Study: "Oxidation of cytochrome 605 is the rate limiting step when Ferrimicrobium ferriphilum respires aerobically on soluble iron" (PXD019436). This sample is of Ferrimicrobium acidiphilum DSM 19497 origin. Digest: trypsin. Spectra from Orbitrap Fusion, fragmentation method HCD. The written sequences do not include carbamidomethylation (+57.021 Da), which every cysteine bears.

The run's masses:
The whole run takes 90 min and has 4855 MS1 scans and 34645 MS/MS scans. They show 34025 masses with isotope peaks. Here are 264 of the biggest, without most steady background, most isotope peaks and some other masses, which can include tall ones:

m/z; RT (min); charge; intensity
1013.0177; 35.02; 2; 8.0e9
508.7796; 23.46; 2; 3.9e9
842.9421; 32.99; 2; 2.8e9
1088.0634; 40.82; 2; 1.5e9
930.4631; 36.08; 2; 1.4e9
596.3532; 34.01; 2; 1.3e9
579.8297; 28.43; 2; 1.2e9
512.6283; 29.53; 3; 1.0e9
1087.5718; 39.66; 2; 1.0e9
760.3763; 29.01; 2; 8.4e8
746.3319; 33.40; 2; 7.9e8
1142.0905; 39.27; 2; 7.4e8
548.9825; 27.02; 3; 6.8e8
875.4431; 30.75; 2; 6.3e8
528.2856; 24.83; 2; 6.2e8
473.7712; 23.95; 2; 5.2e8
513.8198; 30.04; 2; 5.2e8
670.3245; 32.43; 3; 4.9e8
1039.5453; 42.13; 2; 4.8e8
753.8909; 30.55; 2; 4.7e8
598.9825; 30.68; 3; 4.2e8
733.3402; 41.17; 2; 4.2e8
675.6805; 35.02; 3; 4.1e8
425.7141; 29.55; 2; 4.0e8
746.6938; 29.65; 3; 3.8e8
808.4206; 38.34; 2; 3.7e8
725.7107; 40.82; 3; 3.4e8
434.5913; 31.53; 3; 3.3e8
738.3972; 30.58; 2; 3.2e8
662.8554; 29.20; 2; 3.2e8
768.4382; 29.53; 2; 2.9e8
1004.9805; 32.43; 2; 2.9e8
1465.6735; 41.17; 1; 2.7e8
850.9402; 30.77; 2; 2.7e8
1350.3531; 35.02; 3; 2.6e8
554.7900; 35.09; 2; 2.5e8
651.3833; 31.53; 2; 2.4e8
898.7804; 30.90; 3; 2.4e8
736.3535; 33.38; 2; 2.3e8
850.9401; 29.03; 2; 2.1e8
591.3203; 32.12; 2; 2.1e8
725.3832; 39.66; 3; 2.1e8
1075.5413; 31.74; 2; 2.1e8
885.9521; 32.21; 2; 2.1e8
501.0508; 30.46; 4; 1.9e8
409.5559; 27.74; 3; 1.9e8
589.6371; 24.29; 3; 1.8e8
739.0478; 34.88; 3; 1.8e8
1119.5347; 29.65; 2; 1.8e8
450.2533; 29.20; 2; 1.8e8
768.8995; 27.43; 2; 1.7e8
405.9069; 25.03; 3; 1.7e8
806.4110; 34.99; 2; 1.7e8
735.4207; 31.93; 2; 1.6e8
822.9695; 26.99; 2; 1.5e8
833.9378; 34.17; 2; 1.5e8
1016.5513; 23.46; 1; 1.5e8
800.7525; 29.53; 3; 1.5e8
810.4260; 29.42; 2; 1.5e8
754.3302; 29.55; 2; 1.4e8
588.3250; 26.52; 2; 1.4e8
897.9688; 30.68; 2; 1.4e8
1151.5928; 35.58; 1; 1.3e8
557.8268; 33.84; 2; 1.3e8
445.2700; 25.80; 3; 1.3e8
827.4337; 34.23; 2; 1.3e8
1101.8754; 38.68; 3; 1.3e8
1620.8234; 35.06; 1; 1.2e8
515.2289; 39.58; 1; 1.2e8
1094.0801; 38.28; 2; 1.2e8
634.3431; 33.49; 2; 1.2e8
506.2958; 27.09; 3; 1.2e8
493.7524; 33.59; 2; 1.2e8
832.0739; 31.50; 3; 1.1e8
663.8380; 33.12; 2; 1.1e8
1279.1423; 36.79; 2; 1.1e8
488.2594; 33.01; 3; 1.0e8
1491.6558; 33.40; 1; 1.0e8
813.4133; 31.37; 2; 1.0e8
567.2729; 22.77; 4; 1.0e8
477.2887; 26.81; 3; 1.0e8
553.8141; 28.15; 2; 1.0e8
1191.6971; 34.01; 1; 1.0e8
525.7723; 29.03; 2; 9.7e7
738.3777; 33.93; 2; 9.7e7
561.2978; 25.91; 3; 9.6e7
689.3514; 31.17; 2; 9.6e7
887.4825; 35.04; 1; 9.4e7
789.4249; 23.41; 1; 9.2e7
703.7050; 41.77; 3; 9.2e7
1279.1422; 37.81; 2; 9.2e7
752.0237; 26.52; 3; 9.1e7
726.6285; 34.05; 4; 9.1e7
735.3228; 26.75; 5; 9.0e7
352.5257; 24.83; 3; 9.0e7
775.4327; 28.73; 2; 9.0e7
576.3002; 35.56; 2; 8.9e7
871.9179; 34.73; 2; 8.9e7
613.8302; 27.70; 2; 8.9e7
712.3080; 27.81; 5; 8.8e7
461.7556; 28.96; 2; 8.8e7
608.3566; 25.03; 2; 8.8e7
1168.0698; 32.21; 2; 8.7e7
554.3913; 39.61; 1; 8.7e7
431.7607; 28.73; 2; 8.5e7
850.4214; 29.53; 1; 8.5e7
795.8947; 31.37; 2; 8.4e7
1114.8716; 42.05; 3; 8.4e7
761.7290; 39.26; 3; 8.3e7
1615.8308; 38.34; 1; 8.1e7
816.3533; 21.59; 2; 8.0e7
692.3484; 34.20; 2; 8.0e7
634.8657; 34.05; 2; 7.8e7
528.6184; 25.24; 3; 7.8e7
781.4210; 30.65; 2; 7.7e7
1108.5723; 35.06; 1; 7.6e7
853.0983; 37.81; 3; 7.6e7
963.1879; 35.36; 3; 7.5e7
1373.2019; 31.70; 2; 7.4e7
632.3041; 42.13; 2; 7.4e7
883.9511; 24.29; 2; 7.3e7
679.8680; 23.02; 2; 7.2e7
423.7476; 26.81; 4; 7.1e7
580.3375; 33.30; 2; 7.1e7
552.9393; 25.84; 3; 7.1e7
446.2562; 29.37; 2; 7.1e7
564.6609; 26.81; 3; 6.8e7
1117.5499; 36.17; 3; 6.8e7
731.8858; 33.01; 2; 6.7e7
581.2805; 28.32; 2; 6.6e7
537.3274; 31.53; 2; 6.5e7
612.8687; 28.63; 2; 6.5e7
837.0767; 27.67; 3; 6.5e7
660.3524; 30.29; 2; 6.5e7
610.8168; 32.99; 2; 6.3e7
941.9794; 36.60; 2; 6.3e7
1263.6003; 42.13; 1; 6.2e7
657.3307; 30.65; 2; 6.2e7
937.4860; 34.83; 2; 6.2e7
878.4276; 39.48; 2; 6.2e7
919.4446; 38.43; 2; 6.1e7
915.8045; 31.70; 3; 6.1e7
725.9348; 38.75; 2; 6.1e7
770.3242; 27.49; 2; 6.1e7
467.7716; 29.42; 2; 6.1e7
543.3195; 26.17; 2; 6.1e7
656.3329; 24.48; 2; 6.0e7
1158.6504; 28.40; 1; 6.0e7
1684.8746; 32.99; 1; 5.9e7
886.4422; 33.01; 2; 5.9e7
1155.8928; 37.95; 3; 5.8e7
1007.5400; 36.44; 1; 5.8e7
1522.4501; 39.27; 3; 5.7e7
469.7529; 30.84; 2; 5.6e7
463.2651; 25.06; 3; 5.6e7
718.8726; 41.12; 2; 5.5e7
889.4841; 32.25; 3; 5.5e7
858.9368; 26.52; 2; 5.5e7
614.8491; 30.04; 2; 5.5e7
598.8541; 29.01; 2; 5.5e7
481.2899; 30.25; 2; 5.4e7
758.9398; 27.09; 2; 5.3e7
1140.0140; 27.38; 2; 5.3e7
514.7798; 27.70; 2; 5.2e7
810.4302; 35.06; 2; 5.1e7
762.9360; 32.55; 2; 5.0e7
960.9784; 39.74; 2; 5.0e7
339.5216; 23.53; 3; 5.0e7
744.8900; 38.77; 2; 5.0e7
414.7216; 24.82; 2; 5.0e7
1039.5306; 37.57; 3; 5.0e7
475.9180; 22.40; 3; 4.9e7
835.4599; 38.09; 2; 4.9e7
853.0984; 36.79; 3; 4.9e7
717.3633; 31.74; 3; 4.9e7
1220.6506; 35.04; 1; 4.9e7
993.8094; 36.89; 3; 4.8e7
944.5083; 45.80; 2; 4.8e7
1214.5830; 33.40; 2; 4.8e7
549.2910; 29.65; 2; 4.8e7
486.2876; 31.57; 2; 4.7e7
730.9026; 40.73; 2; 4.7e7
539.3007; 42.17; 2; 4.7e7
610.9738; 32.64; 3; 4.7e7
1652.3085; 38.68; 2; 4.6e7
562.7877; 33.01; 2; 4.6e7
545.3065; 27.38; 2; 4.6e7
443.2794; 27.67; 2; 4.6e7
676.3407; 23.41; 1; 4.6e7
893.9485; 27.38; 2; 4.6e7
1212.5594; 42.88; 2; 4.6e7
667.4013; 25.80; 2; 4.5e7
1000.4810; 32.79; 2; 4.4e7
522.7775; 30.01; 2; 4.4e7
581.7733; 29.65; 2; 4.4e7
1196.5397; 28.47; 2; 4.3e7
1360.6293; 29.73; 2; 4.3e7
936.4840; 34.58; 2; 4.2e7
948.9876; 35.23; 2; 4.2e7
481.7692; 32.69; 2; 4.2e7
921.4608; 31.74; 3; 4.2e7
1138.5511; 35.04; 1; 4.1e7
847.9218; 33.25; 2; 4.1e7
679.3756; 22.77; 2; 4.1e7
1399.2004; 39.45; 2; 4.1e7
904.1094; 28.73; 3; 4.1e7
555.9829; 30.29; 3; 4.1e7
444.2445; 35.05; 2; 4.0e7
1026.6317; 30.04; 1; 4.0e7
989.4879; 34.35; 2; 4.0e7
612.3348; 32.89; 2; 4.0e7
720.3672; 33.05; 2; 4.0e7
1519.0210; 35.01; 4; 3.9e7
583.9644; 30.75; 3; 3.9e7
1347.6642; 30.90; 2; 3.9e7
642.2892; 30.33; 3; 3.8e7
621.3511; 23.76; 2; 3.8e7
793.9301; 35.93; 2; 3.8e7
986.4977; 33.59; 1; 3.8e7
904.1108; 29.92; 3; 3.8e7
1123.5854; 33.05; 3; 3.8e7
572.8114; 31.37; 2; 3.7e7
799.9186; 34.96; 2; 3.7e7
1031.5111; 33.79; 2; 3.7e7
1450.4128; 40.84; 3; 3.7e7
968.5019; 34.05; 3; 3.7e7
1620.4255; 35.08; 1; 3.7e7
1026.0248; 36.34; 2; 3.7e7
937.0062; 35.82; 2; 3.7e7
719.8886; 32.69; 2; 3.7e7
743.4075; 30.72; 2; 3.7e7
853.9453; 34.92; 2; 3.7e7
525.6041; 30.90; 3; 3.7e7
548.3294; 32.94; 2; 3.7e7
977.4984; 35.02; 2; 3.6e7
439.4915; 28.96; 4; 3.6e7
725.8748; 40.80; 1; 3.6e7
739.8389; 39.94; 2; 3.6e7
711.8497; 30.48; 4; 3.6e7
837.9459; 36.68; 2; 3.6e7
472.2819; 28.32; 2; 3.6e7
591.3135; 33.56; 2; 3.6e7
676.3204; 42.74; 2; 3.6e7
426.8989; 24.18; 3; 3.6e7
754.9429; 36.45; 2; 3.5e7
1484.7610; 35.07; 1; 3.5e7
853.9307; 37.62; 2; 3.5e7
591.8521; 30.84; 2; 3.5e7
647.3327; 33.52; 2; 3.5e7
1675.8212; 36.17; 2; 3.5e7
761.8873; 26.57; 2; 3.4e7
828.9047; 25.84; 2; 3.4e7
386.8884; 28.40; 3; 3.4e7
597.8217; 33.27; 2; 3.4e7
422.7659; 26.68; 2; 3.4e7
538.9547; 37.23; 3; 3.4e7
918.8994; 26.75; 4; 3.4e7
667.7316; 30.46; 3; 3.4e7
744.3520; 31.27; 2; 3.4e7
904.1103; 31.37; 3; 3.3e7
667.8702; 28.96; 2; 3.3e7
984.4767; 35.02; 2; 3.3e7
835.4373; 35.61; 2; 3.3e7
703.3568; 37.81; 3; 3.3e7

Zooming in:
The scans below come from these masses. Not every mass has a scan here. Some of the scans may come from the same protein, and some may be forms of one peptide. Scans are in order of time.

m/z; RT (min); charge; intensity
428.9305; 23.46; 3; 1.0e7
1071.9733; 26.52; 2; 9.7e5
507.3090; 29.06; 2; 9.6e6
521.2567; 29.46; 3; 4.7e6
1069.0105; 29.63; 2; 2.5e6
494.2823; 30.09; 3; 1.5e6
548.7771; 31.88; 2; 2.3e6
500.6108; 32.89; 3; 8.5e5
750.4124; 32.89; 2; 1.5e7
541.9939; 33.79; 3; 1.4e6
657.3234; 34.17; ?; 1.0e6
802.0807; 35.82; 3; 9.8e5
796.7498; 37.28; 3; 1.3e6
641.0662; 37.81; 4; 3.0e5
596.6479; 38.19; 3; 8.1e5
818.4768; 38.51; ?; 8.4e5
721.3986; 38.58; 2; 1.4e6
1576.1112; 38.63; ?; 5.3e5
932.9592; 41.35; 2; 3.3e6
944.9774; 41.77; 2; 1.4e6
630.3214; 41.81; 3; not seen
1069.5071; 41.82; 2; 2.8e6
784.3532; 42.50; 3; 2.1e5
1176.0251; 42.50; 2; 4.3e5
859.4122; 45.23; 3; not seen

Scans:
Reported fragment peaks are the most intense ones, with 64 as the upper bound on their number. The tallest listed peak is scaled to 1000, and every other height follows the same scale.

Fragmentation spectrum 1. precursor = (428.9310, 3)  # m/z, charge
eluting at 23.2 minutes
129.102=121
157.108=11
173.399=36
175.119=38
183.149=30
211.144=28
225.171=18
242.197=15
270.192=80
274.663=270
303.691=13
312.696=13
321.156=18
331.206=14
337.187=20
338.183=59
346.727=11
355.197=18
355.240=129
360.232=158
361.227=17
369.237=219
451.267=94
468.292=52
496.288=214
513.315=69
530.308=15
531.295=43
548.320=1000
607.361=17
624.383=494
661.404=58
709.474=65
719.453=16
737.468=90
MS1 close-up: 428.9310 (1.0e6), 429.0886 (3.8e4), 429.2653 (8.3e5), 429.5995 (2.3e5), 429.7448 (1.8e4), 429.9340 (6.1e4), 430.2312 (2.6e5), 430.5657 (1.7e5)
Fragment annotation: 175.12 = y(1) | 338.18 = y(2) | 451.27 = y(3) | 548.32 = y(4) | 274.66 = y(4)++ | 661.40 = y(5) | 331.21 = y(5)++ | 270.19 = b(2) | 496.29 = b(4) | 624.38 = b(5) | 312.70 = b(5)++ | 737.47 = b(6) | 369.24 = b(6)++ | 157.11 = y(1)-H2O | 321.16 = y(2)-NH3 | 530.31 = y(4)-H2O | 531.30 = y(4)-NH3 | 607.36 = b(5)-NH3 | 303.69 = b(5)-H2O++ | 719.45 = b(6)-H2O | 360.23 = b(6)-H2O++ | 242.20 = a(2) | 468.29 = a(4) | 709.47 = a(6) | 183.15 = int(IP-CO) | 211.14 = int(IP) | 337.19 = int(PEK-H2O) | 355.20 = int(PEK)
Best match: RIPEKIPLYR, 99%
Protein: Uncharacterized protein (FEAC_02000, A0A0D8FZ10)

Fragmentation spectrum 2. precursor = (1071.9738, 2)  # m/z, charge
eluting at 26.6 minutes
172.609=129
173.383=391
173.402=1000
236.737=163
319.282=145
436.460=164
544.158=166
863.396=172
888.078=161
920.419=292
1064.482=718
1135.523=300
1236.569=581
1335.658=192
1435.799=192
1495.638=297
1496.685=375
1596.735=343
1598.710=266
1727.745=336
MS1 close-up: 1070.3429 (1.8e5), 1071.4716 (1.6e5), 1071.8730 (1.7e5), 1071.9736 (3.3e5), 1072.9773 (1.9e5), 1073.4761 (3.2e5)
Fragment annotation: 863.40 = y(9) | 920.42 = y(10) | 1064.48 = y(12) | 1135.52 = y(13) | 1236.57 = y(14) | 1335.66 = y(15) | 1495.64 = y(16) | 1596.74 = y(17) | 1727.75 = y(18)
Best match: MAGGVMTCVTAGSGANACGSGVK, 90%
Protein: Oligopeptide-binding protein AppA (appA1, A0A0D8FR19)

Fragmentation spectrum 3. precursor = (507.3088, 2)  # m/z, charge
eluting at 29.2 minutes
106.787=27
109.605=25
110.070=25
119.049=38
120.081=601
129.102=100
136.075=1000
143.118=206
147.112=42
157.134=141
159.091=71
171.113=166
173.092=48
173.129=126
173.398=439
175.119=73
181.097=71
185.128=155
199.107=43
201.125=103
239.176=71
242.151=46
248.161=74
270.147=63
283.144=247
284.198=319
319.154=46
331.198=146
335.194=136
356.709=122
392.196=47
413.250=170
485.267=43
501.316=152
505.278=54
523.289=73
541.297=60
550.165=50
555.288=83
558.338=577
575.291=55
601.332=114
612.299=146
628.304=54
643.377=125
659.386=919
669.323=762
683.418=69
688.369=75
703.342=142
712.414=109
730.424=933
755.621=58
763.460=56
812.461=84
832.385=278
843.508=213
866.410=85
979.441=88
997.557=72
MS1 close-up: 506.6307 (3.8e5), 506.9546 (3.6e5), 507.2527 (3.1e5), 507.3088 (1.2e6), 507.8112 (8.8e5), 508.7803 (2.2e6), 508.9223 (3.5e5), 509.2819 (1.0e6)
Fragment annotation: 175.12 = y(1) | 501.32 = y(5) | 558.34 = y(6) | 659.39 = y(7) | 730.42 = y(8) | 843.51 = y(9) | 171.11 = b(2) | 284.20 = b(3) | 712.41 = y(8)-H2O | 356.71 = y(8)-H2O++ | 413.25 = y(9)-H2O++ | 143.12 = a(2)
Best match: GLLATGGGLVR, 99%
Protein: Carnitinyl-CoA dehydratase (caiD, A0A0D8FTJ5)

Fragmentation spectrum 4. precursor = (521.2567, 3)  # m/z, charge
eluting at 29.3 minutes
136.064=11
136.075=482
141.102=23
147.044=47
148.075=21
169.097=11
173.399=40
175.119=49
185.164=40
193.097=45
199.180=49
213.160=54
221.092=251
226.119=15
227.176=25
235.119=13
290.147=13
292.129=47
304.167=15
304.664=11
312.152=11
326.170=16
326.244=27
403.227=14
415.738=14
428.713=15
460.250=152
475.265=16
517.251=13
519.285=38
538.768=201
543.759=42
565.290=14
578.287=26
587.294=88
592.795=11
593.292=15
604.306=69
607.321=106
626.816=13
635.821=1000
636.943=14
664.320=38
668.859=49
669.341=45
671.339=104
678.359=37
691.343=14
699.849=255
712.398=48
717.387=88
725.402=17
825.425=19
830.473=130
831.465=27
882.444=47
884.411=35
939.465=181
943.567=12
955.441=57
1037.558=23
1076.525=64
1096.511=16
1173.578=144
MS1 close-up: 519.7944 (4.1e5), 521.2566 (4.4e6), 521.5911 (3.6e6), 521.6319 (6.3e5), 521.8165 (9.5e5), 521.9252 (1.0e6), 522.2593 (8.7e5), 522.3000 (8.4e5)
Fragment annotation: 175.12 = y(1) | 290.15 = y(2) | 403.23 = y(3) | 460.25 = y(4) | 607.32 = y(5) | 304.17 = y(5)++ | 678.36 = y(6) | 825.43 = y(7) | 882.44 = y(8) | 939.47 = y(9) | 1076.53 = y(10) | 538.77 = y(10)++ | 1173.58 = y(11) | 587.29 = y(11)++ | 635.82 = y(12)++ | 671.34 = y(13)++ | 699.85 = y(14)++ | 221.09 = b(2) | 292.13 = b(3) | 312.15 = b(6)++ | 884.41 = b(9) | 955.44 = b(10) | 578.29 = y(11)-H2O++ | 626.82 = y(12)-H2O++ | 691.34 = y(14)-NH3++ | 193.10 = a(2) | 141.10 = int(AP-CO) | 169.10 = int(AP) | 226.12 = int(GAP) | 235.12 = int(PH) | 136.08 = Imm-Y
Best match: YGAPPHGGFAFGIDR, 99%
Protein: Aspartate--tRNA(Asp/Asn) ligase (aspS, A0A0D8FR63)

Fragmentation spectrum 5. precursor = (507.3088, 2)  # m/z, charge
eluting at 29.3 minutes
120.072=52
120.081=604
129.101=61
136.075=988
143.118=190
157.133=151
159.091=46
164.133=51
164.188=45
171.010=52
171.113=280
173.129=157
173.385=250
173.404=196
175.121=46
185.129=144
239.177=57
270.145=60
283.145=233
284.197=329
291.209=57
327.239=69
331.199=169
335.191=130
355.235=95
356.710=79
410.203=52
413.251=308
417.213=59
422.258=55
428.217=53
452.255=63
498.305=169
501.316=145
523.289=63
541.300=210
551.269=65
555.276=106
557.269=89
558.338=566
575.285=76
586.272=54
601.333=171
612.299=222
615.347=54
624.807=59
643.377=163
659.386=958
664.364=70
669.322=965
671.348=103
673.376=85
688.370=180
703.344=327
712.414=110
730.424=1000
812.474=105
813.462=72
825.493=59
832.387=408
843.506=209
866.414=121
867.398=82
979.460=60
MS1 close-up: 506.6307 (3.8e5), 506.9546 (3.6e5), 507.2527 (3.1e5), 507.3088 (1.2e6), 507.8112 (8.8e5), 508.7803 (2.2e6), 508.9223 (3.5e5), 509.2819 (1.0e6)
The same precursor as scan 3 and at about the same time. The peaks in common include that scan's b(2), b(3), y(1), y(5), y(6), y(7), y(8) and y(9).
Fragment annotation: 175.12 = y(1) | 501.32 = y(5) | 558.34 = y(6) | 659.39 = y(7) | 730.42 = y(8) | 843.51 = y(9) | 422.26 = y(9)++ | 171.11 = b(2) | 284.20 = b(3) | 355.24 = b(4) | 712.41 = y(8)-H2O | 356.71 = y(8)-H2O++ | 825.49 = y(9)-H2O | 413.25 = y(9)-H2O++ | 143.12 = a(2) | 327.24 = a(4) | 498.31 = p-H2O++
Best match: GLLATGGGLVR, 99%
Protein: Carnitinyl-CoA dehydratase (caiD, A0A0D8FTJ5)

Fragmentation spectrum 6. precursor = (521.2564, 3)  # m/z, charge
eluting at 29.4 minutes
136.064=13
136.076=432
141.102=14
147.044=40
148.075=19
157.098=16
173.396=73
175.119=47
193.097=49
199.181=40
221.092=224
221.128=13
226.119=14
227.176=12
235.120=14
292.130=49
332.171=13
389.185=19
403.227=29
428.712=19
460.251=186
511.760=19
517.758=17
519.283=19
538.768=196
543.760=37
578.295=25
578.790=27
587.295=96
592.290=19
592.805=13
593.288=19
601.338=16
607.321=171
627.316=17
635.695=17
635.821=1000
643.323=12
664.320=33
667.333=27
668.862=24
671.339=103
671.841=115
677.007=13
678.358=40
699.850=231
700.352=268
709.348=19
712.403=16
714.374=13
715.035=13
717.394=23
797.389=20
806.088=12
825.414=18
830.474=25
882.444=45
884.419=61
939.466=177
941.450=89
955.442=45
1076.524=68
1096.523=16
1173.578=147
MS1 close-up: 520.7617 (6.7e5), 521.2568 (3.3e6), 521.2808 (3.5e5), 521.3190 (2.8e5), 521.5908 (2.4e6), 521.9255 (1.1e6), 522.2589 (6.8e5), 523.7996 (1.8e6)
The same precursor as scan 4 and at about the same time. The peaks in common include that scan's y(9), y(10), y(10)++, y(11), y(11)++, y(12)++, y(13)++ and y(14)++.
Fragment annotation: 175.12 = y(1) | 403.23 = y(3) | 460.25 = y(4) | 607.32 = y(5) | 678.36 = y(6) | 882.44 = y(8) | 939.47 = y(9) | 1076.52 = y(10) | 538.77 = y(10)++ | 1173.58 = y(11) | 587.30 = y(11)++ | 635.82 = y(12)++ | 671.34 = y(13)++ | 699.85 = y(14)++ | 221.09 = b(2) | 292.13 = b(3) | 389.19 = b(4) | 955.44 = b(10) | 578.30 = y(11)-H2O++ | 193.10 = a(2) | 226.12 = int(GAP) | 235.12 = int(PH) | 332.17 = int(PPH) | 593.29 = int(PPHGGF) | 136.08 = Imm-Y | 671.84 = y(13)++ M+1 | 700.35 = y(14)++ M+1
Best match: YGAPPHGGFAFGIDR, 99%
Protein: Aspartate--tRNA(Asp/Asn) ligase (aspS, A0A0D8FR63)

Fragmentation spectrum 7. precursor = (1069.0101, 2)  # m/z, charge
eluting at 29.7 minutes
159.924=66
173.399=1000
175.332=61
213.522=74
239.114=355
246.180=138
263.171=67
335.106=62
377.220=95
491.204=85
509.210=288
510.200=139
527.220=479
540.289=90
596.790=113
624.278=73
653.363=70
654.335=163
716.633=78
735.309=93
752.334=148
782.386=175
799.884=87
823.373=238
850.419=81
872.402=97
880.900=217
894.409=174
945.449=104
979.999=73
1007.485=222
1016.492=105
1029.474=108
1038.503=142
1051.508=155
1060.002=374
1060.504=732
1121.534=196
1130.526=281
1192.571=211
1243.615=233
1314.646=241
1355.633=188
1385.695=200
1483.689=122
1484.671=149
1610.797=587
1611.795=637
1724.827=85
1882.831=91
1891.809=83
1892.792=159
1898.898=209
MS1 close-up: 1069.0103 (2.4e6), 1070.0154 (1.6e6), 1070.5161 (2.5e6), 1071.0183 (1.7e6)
Fragment annotation: -
Best match: no reliable match

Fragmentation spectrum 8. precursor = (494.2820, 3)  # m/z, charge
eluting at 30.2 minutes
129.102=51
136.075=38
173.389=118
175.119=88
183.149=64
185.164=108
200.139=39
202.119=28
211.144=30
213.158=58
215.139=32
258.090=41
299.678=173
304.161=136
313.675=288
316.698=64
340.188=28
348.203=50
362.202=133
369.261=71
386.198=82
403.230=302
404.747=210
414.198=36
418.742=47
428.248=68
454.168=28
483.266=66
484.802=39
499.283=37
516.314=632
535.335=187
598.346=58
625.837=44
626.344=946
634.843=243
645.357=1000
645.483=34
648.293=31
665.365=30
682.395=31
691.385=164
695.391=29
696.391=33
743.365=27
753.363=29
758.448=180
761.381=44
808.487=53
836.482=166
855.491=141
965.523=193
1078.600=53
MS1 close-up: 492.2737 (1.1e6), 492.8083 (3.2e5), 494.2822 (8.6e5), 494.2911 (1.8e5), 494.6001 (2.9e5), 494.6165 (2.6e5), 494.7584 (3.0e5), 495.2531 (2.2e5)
Fragment annotation: 175.12 = y(1) | 304.16 = y(2) | 403.23 = y(3) | 202.12 = y(3)++ | 516.31 = y(4) | 645.36 = y(5) | 855.49 = y(7) | 428.25 = y(7)++ | 634.84 = y(10)++ | 691.39 = y(11)++ | 213.16 = b(2) | 369.26 = b(3) | 626.34 = b(5) | 313.68 = b(5)++ | 362.20 = b(6)++ | 836.48 = b(7) | 418.74 = b(7)++ | 965.52 = b(8) | 483.27 = b(8)++ | 1078.60 = b(9) | 499.28 = y(4)-NH3 | 625.84 = y(10)-H2O++ | 185.16 = a(2) | 598.35 = a(5) | 808.49 = a(7) | 183.15 = int(PL-CO) | 211.14 = int(PL) | 258.09 = int(PC) | 340.19 = int(PLE)
Best match: VIRPCPLELVER, 99%
Protein: 1-deoxy-D-xylulose-5-phosphate synthase (dxs, A0A0D8FYS9)

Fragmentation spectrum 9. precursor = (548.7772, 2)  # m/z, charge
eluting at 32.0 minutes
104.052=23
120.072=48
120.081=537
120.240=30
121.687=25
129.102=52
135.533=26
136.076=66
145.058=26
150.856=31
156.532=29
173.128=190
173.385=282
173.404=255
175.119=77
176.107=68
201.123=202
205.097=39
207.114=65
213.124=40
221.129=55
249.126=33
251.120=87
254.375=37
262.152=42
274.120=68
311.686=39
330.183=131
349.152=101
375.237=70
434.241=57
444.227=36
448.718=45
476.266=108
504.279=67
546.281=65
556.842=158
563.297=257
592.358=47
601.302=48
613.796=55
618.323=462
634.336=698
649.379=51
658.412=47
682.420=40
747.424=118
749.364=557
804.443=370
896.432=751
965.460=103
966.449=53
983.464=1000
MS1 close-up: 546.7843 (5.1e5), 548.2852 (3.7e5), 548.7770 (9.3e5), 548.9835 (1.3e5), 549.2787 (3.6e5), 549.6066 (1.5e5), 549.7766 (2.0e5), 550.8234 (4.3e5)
Fragment annotation: 175.12 = y(1) | 262.15 = y(2) | 375.24 = y(3) | 504.28 = y(4) | 618.32 = y(5) | 749.36 = y(6) | 896.43 = y(7) | 448.72 = y(7)++ | 983.46 = y(8) | 201.12 = b(2) | 601.30 = y(5)-NH3 | 965.46 = y(8)-H2O | 966.45 = y(8)-NH3 | 330.18 = b(3)-H2O | 173.13 = a(2) | 104.05 = Imm-M | 120.08 = Imm-F
Best match: ISFMNELSR, 99%
Protein: UDP-glucose 6-dehydrogenase (tuaD, A0A0D8FUI7)

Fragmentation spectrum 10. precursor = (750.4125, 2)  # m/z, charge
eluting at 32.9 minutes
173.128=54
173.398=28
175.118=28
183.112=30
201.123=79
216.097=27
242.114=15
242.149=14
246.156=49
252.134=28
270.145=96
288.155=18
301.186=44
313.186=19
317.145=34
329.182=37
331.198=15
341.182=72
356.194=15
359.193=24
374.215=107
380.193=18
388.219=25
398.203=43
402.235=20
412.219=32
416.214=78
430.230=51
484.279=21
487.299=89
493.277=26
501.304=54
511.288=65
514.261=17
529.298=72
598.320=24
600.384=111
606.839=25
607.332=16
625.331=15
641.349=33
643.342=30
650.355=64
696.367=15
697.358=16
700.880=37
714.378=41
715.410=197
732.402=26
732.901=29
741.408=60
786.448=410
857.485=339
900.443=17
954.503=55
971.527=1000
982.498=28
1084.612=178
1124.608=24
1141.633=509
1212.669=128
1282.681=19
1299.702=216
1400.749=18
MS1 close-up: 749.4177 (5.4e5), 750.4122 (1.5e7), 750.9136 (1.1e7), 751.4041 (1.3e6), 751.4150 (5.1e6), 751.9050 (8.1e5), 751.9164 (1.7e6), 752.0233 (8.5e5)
Fragment annotation: 175.12 = y(1) | 246.16 = y(2) | 374.22 = y(3) | 487.30 = y(4) | 600.38 = y(5) | 715.41 = y(6) | 786.45 = y(7) | 857.49 = y(8) | 971.53 = y(9) | 1084.61 = y(10) | 1141.63 = y(11) | 1212.67 = y(12) | 606.84 = y(12)++ | 1299.70 = y(13) | 650.36 = y(13)++ | 1400.75 = y(14) | 700.88 = y(14)++ | 201.12 = b(2) | 288.16 = b(3) | 359.19 = b(4) | 416.21 = b(5) | 529.30 = b(6) | 643.34 = b(7) | 714.38 = b(8) | 900.44 = b(10) | 954.50 = y(9)-NH3 | 1124.61 = y(11)-NH3 | 598.32 = y(12)-NH3++ | 1282.68 = y(13)-NH3 | 641.35 = y(13)-H2O++ | 183.11 = b(2)-H2O | 270.15 = b(3)-H2O | 341.18 = b(4)-H2O | 398.20 = b(5)-H2O | 511.29 = b(6)-H2O | 625.33 = b(7)-H2O | 696.37 = b(8)-H2O | 697.36 = b(8)-NH3 | 173.13 = a(2) | 331.20 = a(4) | 388.22 = a(5) | 501.30 = a(6) | 741.41 = p-H2O++ | 216.10 = int(SAG) | 242.15 = int(LQ) | 313.19 = int(LQA) | 317.15 = int(TSAG) | 329.18 = int(SAGI) | 356.19 = int(AGIN)
Best match: VTSAGINAADLLQAR, 99%
Protein: Phthiocerol synthesis polyketide synthase type I PpsC (ppsC, A0A0D8FW97)

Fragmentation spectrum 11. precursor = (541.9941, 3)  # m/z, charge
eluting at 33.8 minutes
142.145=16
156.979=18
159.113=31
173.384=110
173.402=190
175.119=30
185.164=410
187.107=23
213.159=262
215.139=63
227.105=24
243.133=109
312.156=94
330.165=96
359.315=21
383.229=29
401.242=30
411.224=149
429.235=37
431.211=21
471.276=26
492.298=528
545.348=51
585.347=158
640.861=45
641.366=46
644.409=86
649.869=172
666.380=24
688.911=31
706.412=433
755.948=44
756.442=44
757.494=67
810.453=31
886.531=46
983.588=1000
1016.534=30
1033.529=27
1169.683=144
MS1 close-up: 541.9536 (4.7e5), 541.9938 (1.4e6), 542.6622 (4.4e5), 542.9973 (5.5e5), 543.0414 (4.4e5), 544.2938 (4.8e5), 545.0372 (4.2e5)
Fragment annotation: 175.12 = y(1) | 644.41 = y(5) | 757.49 = y(6) | 886.53 = y(7) | 983.59 = y(8) | 492.30 = y(8)++ | 1169.68 = y(10) | 585.35 = y(10)++ | 649.87 = y(11)++ | 706.41 = y(12)++ | 471.28 = y(12)+++ | 755.95 = y(13)++ | 213.16 = b(2) | 640.86 = y(11)-H2O++ | 185.16 = a(2) | 159.11 = int(SV-CO) | 187.11 = int(SV) | 215.14 = int(IE-CO) | 243.13 = int(IE) | 312.16 = int(IES-H2O) | 330.17 = int(IES) | 429.24 = int(VIES) | 641.37 = y(11)-H2O++ M+1
Best match: IVIESVPEIVELKR, 99%
Protein: 3-hydroxybutyryl-CoA dehydrogenase (fadB23, A0A0D8FX34)

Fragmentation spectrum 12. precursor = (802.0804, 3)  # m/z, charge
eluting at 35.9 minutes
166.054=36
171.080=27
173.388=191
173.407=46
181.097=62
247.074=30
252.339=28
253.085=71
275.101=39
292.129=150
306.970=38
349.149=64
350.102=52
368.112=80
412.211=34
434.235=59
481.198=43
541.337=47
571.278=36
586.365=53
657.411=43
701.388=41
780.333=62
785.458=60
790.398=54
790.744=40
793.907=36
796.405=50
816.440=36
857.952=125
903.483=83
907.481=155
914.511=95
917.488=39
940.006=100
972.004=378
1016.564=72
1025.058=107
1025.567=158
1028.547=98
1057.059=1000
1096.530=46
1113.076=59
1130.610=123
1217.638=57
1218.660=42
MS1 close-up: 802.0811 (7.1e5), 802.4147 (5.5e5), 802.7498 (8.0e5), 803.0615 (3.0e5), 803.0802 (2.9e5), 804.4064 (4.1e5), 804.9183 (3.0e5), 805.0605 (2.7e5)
Fragment annotation: 586.37 = y(5) | 657.41 = y(6) | 785.46 = y(7) | 914.51 = y(8) | 857.95 = y(15)++ | 907.48 = y(16)++ | 972.00 = y(17)++ | 1028.55 = y(18)++ | 1057.06 = y(19)++ | 292.13 = b(2) | 349.15 = b(3) | 917.49 = b(8) | 940.01 = y(17)-CH4SO++ | 1025.06 = y(19)-CH4SO++ | 275.10 = b(2)-NH3 | 796.41 = p-NH3+++ | 1025.57 = y(19)-CH4SO++ M+1
Best match: YQGIEVARPTM(+15.99)EVEQALLNAR, 99%
Protein: 2-phospho-L-lactate transferase (cofD, A0A0D8FXU7)

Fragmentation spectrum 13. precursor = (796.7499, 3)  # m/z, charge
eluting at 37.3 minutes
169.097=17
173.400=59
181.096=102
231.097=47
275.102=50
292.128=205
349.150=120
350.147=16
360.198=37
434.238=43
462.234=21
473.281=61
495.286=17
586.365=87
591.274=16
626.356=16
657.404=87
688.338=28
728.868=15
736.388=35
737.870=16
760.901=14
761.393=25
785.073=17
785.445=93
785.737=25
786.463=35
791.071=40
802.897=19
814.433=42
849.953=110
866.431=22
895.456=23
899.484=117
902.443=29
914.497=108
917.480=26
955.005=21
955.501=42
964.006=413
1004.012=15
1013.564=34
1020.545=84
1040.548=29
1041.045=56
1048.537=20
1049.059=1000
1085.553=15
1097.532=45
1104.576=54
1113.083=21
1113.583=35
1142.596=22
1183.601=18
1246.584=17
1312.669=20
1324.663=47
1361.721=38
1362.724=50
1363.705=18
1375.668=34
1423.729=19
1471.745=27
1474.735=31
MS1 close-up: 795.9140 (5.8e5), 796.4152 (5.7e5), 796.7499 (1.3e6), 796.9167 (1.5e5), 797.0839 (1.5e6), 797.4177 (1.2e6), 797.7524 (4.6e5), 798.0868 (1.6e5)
Relative to scan 12, the neutral mass is about 15.99 Da lighter. Recurring here: scan 12's b(2), b(3), b(8), y(5), y(6) and y(8). Shifted by that mass, divided by the ion's charge: scan 12's y(15)++ to 849.95, y(16)++ to 899.48, y(17)++ to 964.01, y(18)++ to 1020.55, y(19)++ to 1049.06.
Fragment annotation: 360.20 = y(3) | 473.28 = y(4) | 586.37 = y(5) | 657.40 = y(6) | 914.50 = y(8) | 1013.56 = y(9) | 1471.75 = y(13) | 736.39 = y(13)++ | 814.43 = y(14)++ | 849.95 = y(15)++ | 899.48 = y(16)++ | 964.01 = y(17)++ | 1020.55 = y(18)++ | 1049.06 = y(19)++ | 1113.08 = y(20)++ | 292.13 = b(2) | 349.15 = b(3) | 462.23 = b(4) | 591.27 = b(5) | 917.48 = b(8) | 1375.67 = b(12) | 688.34 = b(12)++ | 1474.74 = b(13) | 737.87 = b(13)++ | 866.43 = b(15)++ | 955.01 = y(17)-H2O++ | 955.50 = y(17)-NH3++ | 1040.55 = y(19)-NH3++ | 1104.58 = y(20)-NH3++ | 275.10 = b(2)-NH3 | 728.87 = b(13)-H2O++ | 434.24 = a(4) | 791.07 = p-NH3+++ | 1041.05 = y(19)-NH3++ M+1 | 1113.58 = y(20)++ M+1
Best match: YQGIEVARPTMEVEQALLNAR, 99%
Protein: 2-phospho-L-lactate transferase (cofD, A0A0D8FXU7)

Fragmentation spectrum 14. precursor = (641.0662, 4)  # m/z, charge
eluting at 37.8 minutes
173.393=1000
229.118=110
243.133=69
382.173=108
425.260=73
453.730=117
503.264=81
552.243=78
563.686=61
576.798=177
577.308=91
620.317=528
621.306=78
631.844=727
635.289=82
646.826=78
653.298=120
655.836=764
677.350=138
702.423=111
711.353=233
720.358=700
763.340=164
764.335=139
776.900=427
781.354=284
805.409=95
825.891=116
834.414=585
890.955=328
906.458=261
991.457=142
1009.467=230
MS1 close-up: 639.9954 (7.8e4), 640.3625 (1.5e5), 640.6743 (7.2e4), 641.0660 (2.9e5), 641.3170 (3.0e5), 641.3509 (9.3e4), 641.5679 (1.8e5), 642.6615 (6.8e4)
Fragment annotation: 425.26 = y(3) | 677.35 = y(5) | 805.41 = y(6) | 906.46 = y(7) | 453.73 = y(7)++ | 503.26 = y(8)++ | 576.80 = y(9)++ | 620.32 = y(10)++ | 655.84 = y(11)++ | 720.36 = y(12)++ | 776.90 = y(13)++ | 834.41 = y(14)++ | 890.96 = y(15)++ | 552.24 = b(4) | 653.30 = b(5) | 781.35 = b(6) | 1009.47 = b(8) | 646.83 = y(11)-H2O++ | 711.35 = y(12)-H2O++ | 635.29 = b(5)-H2O | 763.34 = b(6)-H2O | 764.34 = b(6)-NH3 | 991.46 = b(8)-H2O | 229.12 = int(LD) | 243.13 = int(LE)
Best match: QFEFTQLDLEASFVTQHDIHR, 99%
Protein: Aspartate--tRNA(Asp/Asn) ligase (aspS, A0A0D8FR63)

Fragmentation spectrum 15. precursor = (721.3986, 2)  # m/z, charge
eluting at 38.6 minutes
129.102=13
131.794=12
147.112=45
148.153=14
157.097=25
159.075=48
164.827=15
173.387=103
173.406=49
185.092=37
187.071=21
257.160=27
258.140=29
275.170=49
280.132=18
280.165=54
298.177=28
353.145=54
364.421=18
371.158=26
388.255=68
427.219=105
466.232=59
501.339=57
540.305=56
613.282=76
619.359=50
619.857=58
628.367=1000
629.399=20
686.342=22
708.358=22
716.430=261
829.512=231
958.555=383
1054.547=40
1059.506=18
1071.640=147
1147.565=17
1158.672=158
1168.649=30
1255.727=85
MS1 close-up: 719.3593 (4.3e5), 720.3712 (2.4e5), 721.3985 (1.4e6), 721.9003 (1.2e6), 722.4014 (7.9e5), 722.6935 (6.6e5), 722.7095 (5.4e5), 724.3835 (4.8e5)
Fragment annotation: 147.11 = y(1) | 275.17 = y(2) | 388.26 = y(3) | 501.34 = y(4) | 629.40 = y(5) | 716.43 = y(6) | 829.51 = y(7) | 958.56 = y(8) | 1071.64 = y(9) | 1158.67 = y(10) | 1255.73 = y(11) | 628.37 = y(11)++ | 187.07 = b(2) | 371.16 = b(4) | 613.28 = b(6) | 1054.55 = b(10) | 129.10 = y(1)-H2O | 257.16 = y(2)-H2O | 619.36 = y(11)-H2O++ | 619.86 = y(11)-NH3++ | 353.15 = b(4)-H2O | 466.23 = b(5)-H2O | 708.36 = b(7)-H2O | 159.08 = a(2) | 157.10 = int(PS-CO) | 185.09 = int(PS) | 280.17 = int(PSL-H2O) | 298.18 = int(PSL) | 427.22 = int(PSLE) | 540.31 = int(PSLEI)
Best match: DAPSLEISQLLQK, 99%
Protein: UDP-glucose 6-dehydrogenase (tuaD, A0A0D8FUI7)

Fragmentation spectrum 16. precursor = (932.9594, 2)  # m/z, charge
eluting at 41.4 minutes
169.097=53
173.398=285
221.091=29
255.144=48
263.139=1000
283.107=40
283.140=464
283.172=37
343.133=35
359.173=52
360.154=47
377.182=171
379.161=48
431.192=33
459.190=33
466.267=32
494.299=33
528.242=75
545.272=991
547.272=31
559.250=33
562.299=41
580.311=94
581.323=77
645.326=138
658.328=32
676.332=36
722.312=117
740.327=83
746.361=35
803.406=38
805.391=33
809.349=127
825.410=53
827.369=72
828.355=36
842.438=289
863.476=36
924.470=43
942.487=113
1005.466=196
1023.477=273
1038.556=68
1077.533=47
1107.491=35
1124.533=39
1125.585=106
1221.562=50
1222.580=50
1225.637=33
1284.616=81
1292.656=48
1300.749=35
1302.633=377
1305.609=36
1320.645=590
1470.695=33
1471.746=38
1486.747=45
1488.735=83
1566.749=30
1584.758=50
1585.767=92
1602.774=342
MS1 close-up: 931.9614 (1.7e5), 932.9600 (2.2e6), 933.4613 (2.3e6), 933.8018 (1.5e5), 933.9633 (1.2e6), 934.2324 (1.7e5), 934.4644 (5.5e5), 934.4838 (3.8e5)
Fragment annotation: 263.14 = y(2) | 377.18 = y(3) | 545.27 = y(5) | 842.44 = y(8) | 1038.56 = y(10) | 1125.59 = y(11) | 1486.75 = y(14) | 221.09 = b(2) | 379.16 = b(4) | 740.33 = b(7) | 827.37 = b(8) | 1023.48 = b(10) | 1221.56 = b(12) | 1320.65 = b(13) | 1488.74 = b(15) | 1602.77 = b(16) | 359.17 = y(3)-H2O | 360.15 = y(3)-NH3 | 431.19 = y(4)-NH3 | 528.24 = y(5)-NH3 | 825.41 = y(8)-NH3 | 924.47 = y(9)-NH3 | 559.25 = b(6)-H2O | 722.31 = b(7)-H2O | 809.35 = b(8)-H2O | 1005.47 = b(10)-H2O | 1302.63 = b(13)-H2O | 1584.76 = b(16)-H2O | 1585.77 = b(16)-NH3 | 1292.66 = a(13) | 169.10 = int(PA) | 283.14 = int(PAN) | 466.27 = int(PTVPA) | 494.30 = int(PVPTV) | 580.31 = int(PTVPAN) | 645.33 = int(PTYSPV)
Best match: GYGTPTYSPVPTVPANPF, 99%
Protein: Oligopeptide-binding protein AppA (appA1, A0A0D8FR19)

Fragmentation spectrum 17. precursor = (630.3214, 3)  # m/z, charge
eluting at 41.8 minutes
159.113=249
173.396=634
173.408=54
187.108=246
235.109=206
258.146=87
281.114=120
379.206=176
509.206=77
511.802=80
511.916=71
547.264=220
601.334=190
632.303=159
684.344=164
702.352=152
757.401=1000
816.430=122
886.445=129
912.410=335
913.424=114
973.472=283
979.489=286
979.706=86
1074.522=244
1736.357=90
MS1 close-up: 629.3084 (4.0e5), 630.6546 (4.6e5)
Fragment annotation: 547.26 = y(4) | 757.40 = y(6) | 379.21 = y(6)++ | 886.45 = y(7) | 973.47 = y(8) | 1074.52 = y(9) | 187.11 = b(2) | 258.15 = b(3) | 702.35 = b(7) | 684.34 = b(7)-H2O | 159.11 = a(2)
Best match: SVAMELALTSEPIWADR, 99%
Protein: Carnitinyl-CoA dehydratase (caiD, A0A0D8FTJ5)

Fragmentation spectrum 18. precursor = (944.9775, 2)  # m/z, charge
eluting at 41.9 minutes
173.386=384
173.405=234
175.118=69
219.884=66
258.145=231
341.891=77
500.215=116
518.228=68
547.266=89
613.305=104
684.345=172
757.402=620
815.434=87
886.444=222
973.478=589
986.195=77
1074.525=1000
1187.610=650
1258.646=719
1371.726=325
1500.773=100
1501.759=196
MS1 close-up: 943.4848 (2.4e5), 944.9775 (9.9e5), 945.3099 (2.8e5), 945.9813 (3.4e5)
The same neutral mass as scan 17, in a different charge state and at about the same time. The peaks in common include scan 17's b(3), y(4), y(6), y(7), y(8) and y(9).
Fragment annotation: 175.12 = y(1) | 547.27 = y(4) | 757.40 = y(6) | 886.44 = y(7) | 973.48 = y(8) | 1074.53 = y(9) | 1187.61 = y(10) | 1258.65 = y(11) | 1371.73 = y(12) | 1500.77 = y(13) | 258.15 = b(3) | 518.23 = b(5) | 815.43 = b(8) | 500.22 = b(5)-H2O | 613.31 = b(6)-H2O | 684.35 = b(7)-H2O
Best match: SVAMELALTSEPIWADR, 99%
Protein: Carnitinyl-CoA dehydratase (caiD, A0A0D8FTJ5)

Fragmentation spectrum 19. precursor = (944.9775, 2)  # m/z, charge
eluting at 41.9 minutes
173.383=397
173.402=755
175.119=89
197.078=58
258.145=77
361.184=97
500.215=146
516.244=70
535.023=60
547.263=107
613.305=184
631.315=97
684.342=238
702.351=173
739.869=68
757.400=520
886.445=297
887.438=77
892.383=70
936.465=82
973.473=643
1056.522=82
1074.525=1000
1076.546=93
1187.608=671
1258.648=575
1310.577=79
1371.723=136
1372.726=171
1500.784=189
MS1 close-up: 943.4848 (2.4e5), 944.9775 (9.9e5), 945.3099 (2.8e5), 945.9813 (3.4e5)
The same precursor as scan 18 and at about the same time. Recurring here: scan 18's y(6), y(7), y(8), y(9), y(10), y(11), y(12) and y(13).
Fragment annotation: 175.12 = y(1) | 361.18 = y(3) | 547.26 = y(4) | 757.40 = y(6) | 886.45 = y(7) | 973.47 = y(8) | 1074.53 = y(9) | 1187.61 = y(10) | 1258.65 = y(11) | 1371.72 = y(12) | 1500.78 = y(13) | 258.15 = b(3) | 631.32 = b(6) | 702.35 = b(7) | 1056.52 = y(9)-H2O | 500.22 = b(5)-H2O | 613.31 = b(6)-H2O | 684.34 = b(7)-H2O | 936.47 = p-NH3++ | 1372.73 = y(12) M+1
Best match: SVAMELALTSEPIWADR, 99%
Protein: Carnitinyl-CoA dehydratase (caiD, A0A0D8FTJ5)

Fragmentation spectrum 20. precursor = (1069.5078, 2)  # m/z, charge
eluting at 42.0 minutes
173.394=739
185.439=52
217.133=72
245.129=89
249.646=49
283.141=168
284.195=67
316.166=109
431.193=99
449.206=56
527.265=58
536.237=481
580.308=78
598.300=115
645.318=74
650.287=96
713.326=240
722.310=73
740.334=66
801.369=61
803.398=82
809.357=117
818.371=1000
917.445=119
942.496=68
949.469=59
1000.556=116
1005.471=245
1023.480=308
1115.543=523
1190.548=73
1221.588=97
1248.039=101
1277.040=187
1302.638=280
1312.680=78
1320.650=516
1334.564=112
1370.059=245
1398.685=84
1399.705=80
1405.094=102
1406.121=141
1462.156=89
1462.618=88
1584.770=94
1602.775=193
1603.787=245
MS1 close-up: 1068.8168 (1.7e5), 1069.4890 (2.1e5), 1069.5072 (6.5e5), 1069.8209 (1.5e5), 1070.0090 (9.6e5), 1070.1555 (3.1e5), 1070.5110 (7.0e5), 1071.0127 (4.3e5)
Compared with scan 16, the neutral mass is about 273.10 Da heavier. The peaks in common include that scan's b(7), b(10), b(12), b(13) and b(16). Moved by the same mass: that scan's y(2) to 536.24 (y(5) here), y(3) to 650.29 (y(6) here), y(5) to 818.37 (y(8) here), y(8) to 1115.54 (y(11) here), y(11) to 1398.69 (y(14) here).
Fragment annotation: 536.24 = y(5) | 650.29 = y(6) | 818.37 = y(8) | 917.45 = y(9) | 1115.54 = y(11) | 1398.69 = y(14) | 740.33 = b(7) | 1023.48 = b(10) | 1221.59 = b(12) | 1320.65 = b(13) | 1602.78 = b(16) | 722.31 = b(7)-H2O | 809.36 = b(8)-H2O | 1005.47 = b(10)-H2O | 1302.64 = b(13)-H2O | 1399.71 = b(14)-H2O | 1584.77 = b(16)-H2O | 217.13 = int(PF-CO) | 245.13 = int(PF) | 283.14 = int(PAN) | 316.17 = int(PFA) | 431.19 = int(PFAD) | 449.21 = int(PTYS) | 527.27 = int(PANPF) | 580.31 = int(PTVPAN) | 598.30 = int(PANPFA) | 1603.79 = b(16) M+1
Best match: GYGTPTYSPVPTVPANPFADS, 90%
Protein: Oligopeptide-binding protein AppA (appA1, A0A0D8FR19)

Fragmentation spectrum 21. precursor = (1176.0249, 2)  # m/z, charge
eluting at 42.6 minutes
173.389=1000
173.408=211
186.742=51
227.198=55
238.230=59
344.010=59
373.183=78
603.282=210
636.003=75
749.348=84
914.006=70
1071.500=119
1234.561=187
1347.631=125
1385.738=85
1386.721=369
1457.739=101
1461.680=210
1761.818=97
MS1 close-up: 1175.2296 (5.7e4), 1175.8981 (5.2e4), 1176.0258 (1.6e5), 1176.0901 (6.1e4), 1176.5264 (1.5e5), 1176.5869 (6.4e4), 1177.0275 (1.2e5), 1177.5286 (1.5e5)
Fragment annotation: 1071.50 = y(8) | 1234.56 = y(9) | 1347.63 = y(10) | 1461.68 = y(11) | 1761.82 = y(14)
Best match: MSGANESNVNLYEFDNLMFR, 90%
Protein: Oligopeptide-binding protein AppA (appA1, A0A0D8FR19)

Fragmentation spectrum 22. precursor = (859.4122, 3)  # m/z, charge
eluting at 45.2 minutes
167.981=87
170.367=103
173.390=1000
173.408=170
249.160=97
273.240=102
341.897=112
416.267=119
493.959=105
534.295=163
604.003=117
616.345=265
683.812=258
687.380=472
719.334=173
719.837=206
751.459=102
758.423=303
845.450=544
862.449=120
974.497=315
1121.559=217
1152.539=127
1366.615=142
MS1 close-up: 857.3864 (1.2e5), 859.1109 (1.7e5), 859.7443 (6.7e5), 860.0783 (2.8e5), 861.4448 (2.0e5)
Fragment annotation: 416.27 = y(4) | 616.35 = y(6) | 687.38 = y(7) | 758.42 = y(8) | 845.45 = y(9) | 974.50 = y(10) | 1121.56 = y(11) | 534.30 = b(5) | 1152.54 = b(11) | 1366.62 = b(13)-H2O | 249.16 = a(2)
Best match: YISGITSATEEMTAFQ(+0.98)SAAAQ(+0.98)AGIR, 90%
Protein: Oligopeptide-binding protein AppA (appA1, A0A0D8FR19)

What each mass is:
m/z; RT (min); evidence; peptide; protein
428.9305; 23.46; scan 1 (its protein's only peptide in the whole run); RIPEKIPLYR; Uncharacterized protein (A0A0D8FZ10) (rests on one peptide)
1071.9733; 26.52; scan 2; MAGGVMTCVTAGSGANACGSGVK; appA1
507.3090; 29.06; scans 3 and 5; GLLATGGGLVR; caiD
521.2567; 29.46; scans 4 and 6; YGAPPHGGFAFGIDR; aspS
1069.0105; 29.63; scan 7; not assigned; -
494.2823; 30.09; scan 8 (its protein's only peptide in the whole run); VIRPCPLELVER; dxs (rests on one peptide)
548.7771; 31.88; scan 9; ISFMNELSR; tuaD
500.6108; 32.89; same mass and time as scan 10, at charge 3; VTSAGINAADLLQAR; ppsC
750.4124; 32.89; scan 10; VTSAGINAADLLQAR; ppsC
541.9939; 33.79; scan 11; IVIESVPEIVELKR; fadB23
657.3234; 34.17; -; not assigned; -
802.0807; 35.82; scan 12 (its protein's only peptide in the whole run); YQGIEVARPTM(+15.99)EVEQALLNAR; cofD (rests on one peptide)
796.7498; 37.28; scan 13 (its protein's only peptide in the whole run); YQGIEVARPTMEVEQALLNAR; cofD (rests on one peptide)
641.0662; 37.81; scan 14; QFEFTQLDLEASFVTQHDIHR; aspS
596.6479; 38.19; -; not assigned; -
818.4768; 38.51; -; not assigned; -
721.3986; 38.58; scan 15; DAPSLEISQLLQK; tuaD
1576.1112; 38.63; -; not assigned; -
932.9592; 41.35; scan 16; GYGTPTYSPVPTVPANPF; appA1
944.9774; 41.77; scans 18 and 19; SVAMELALTSEPIWADR; caiD
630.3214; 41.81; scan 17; SVAMELALTSEPIWADR; caiD
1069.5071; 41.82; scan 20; GYGTPTYSPVPTVPANPFADS; appA1
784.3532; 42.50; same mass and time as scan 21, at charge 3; MSGANESNVNLYEFDNLMFR; appA1
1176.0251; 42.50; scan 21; MSGANESNVNLYEFDNLMFR; appA1
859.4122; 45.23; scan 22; YISGITSATEEMTAFQ(+0.98)SAAAQ(+0.98)AGIR; appA1

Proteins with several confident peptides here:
- Scans 2, 16, 20, 21 and 22: 5 peptides of Oligopeptide-binding protein AppA (appA1, A0A0D8FR19). These scans cover residues 63-82, 377-397, 422-444 and 455-479 of its 615 residues.
- Scans 3, 5, 17, 18 and 19: 2 peptides of Carnitinyl-CoA dehydratase (caiD, A0A0D8FTJ5). These scans cover residues 137-147 and 155-171 of its 265 residues.
- Scans 4, 6 and 14: 2 peptides of Aspartate--tRNA(Asp/Asn) ligase (aspS, A0A0D8FR63). These scans cover residues 236-256 and 523-537 of its 589 residues.
- Scans 9 and 15: 2 peptides of UDP-glucose 6-dehydrogenase (tuaD, A0A0D8FUI7). These scans cover residues 220-228 and 334-346 of its 448 residues.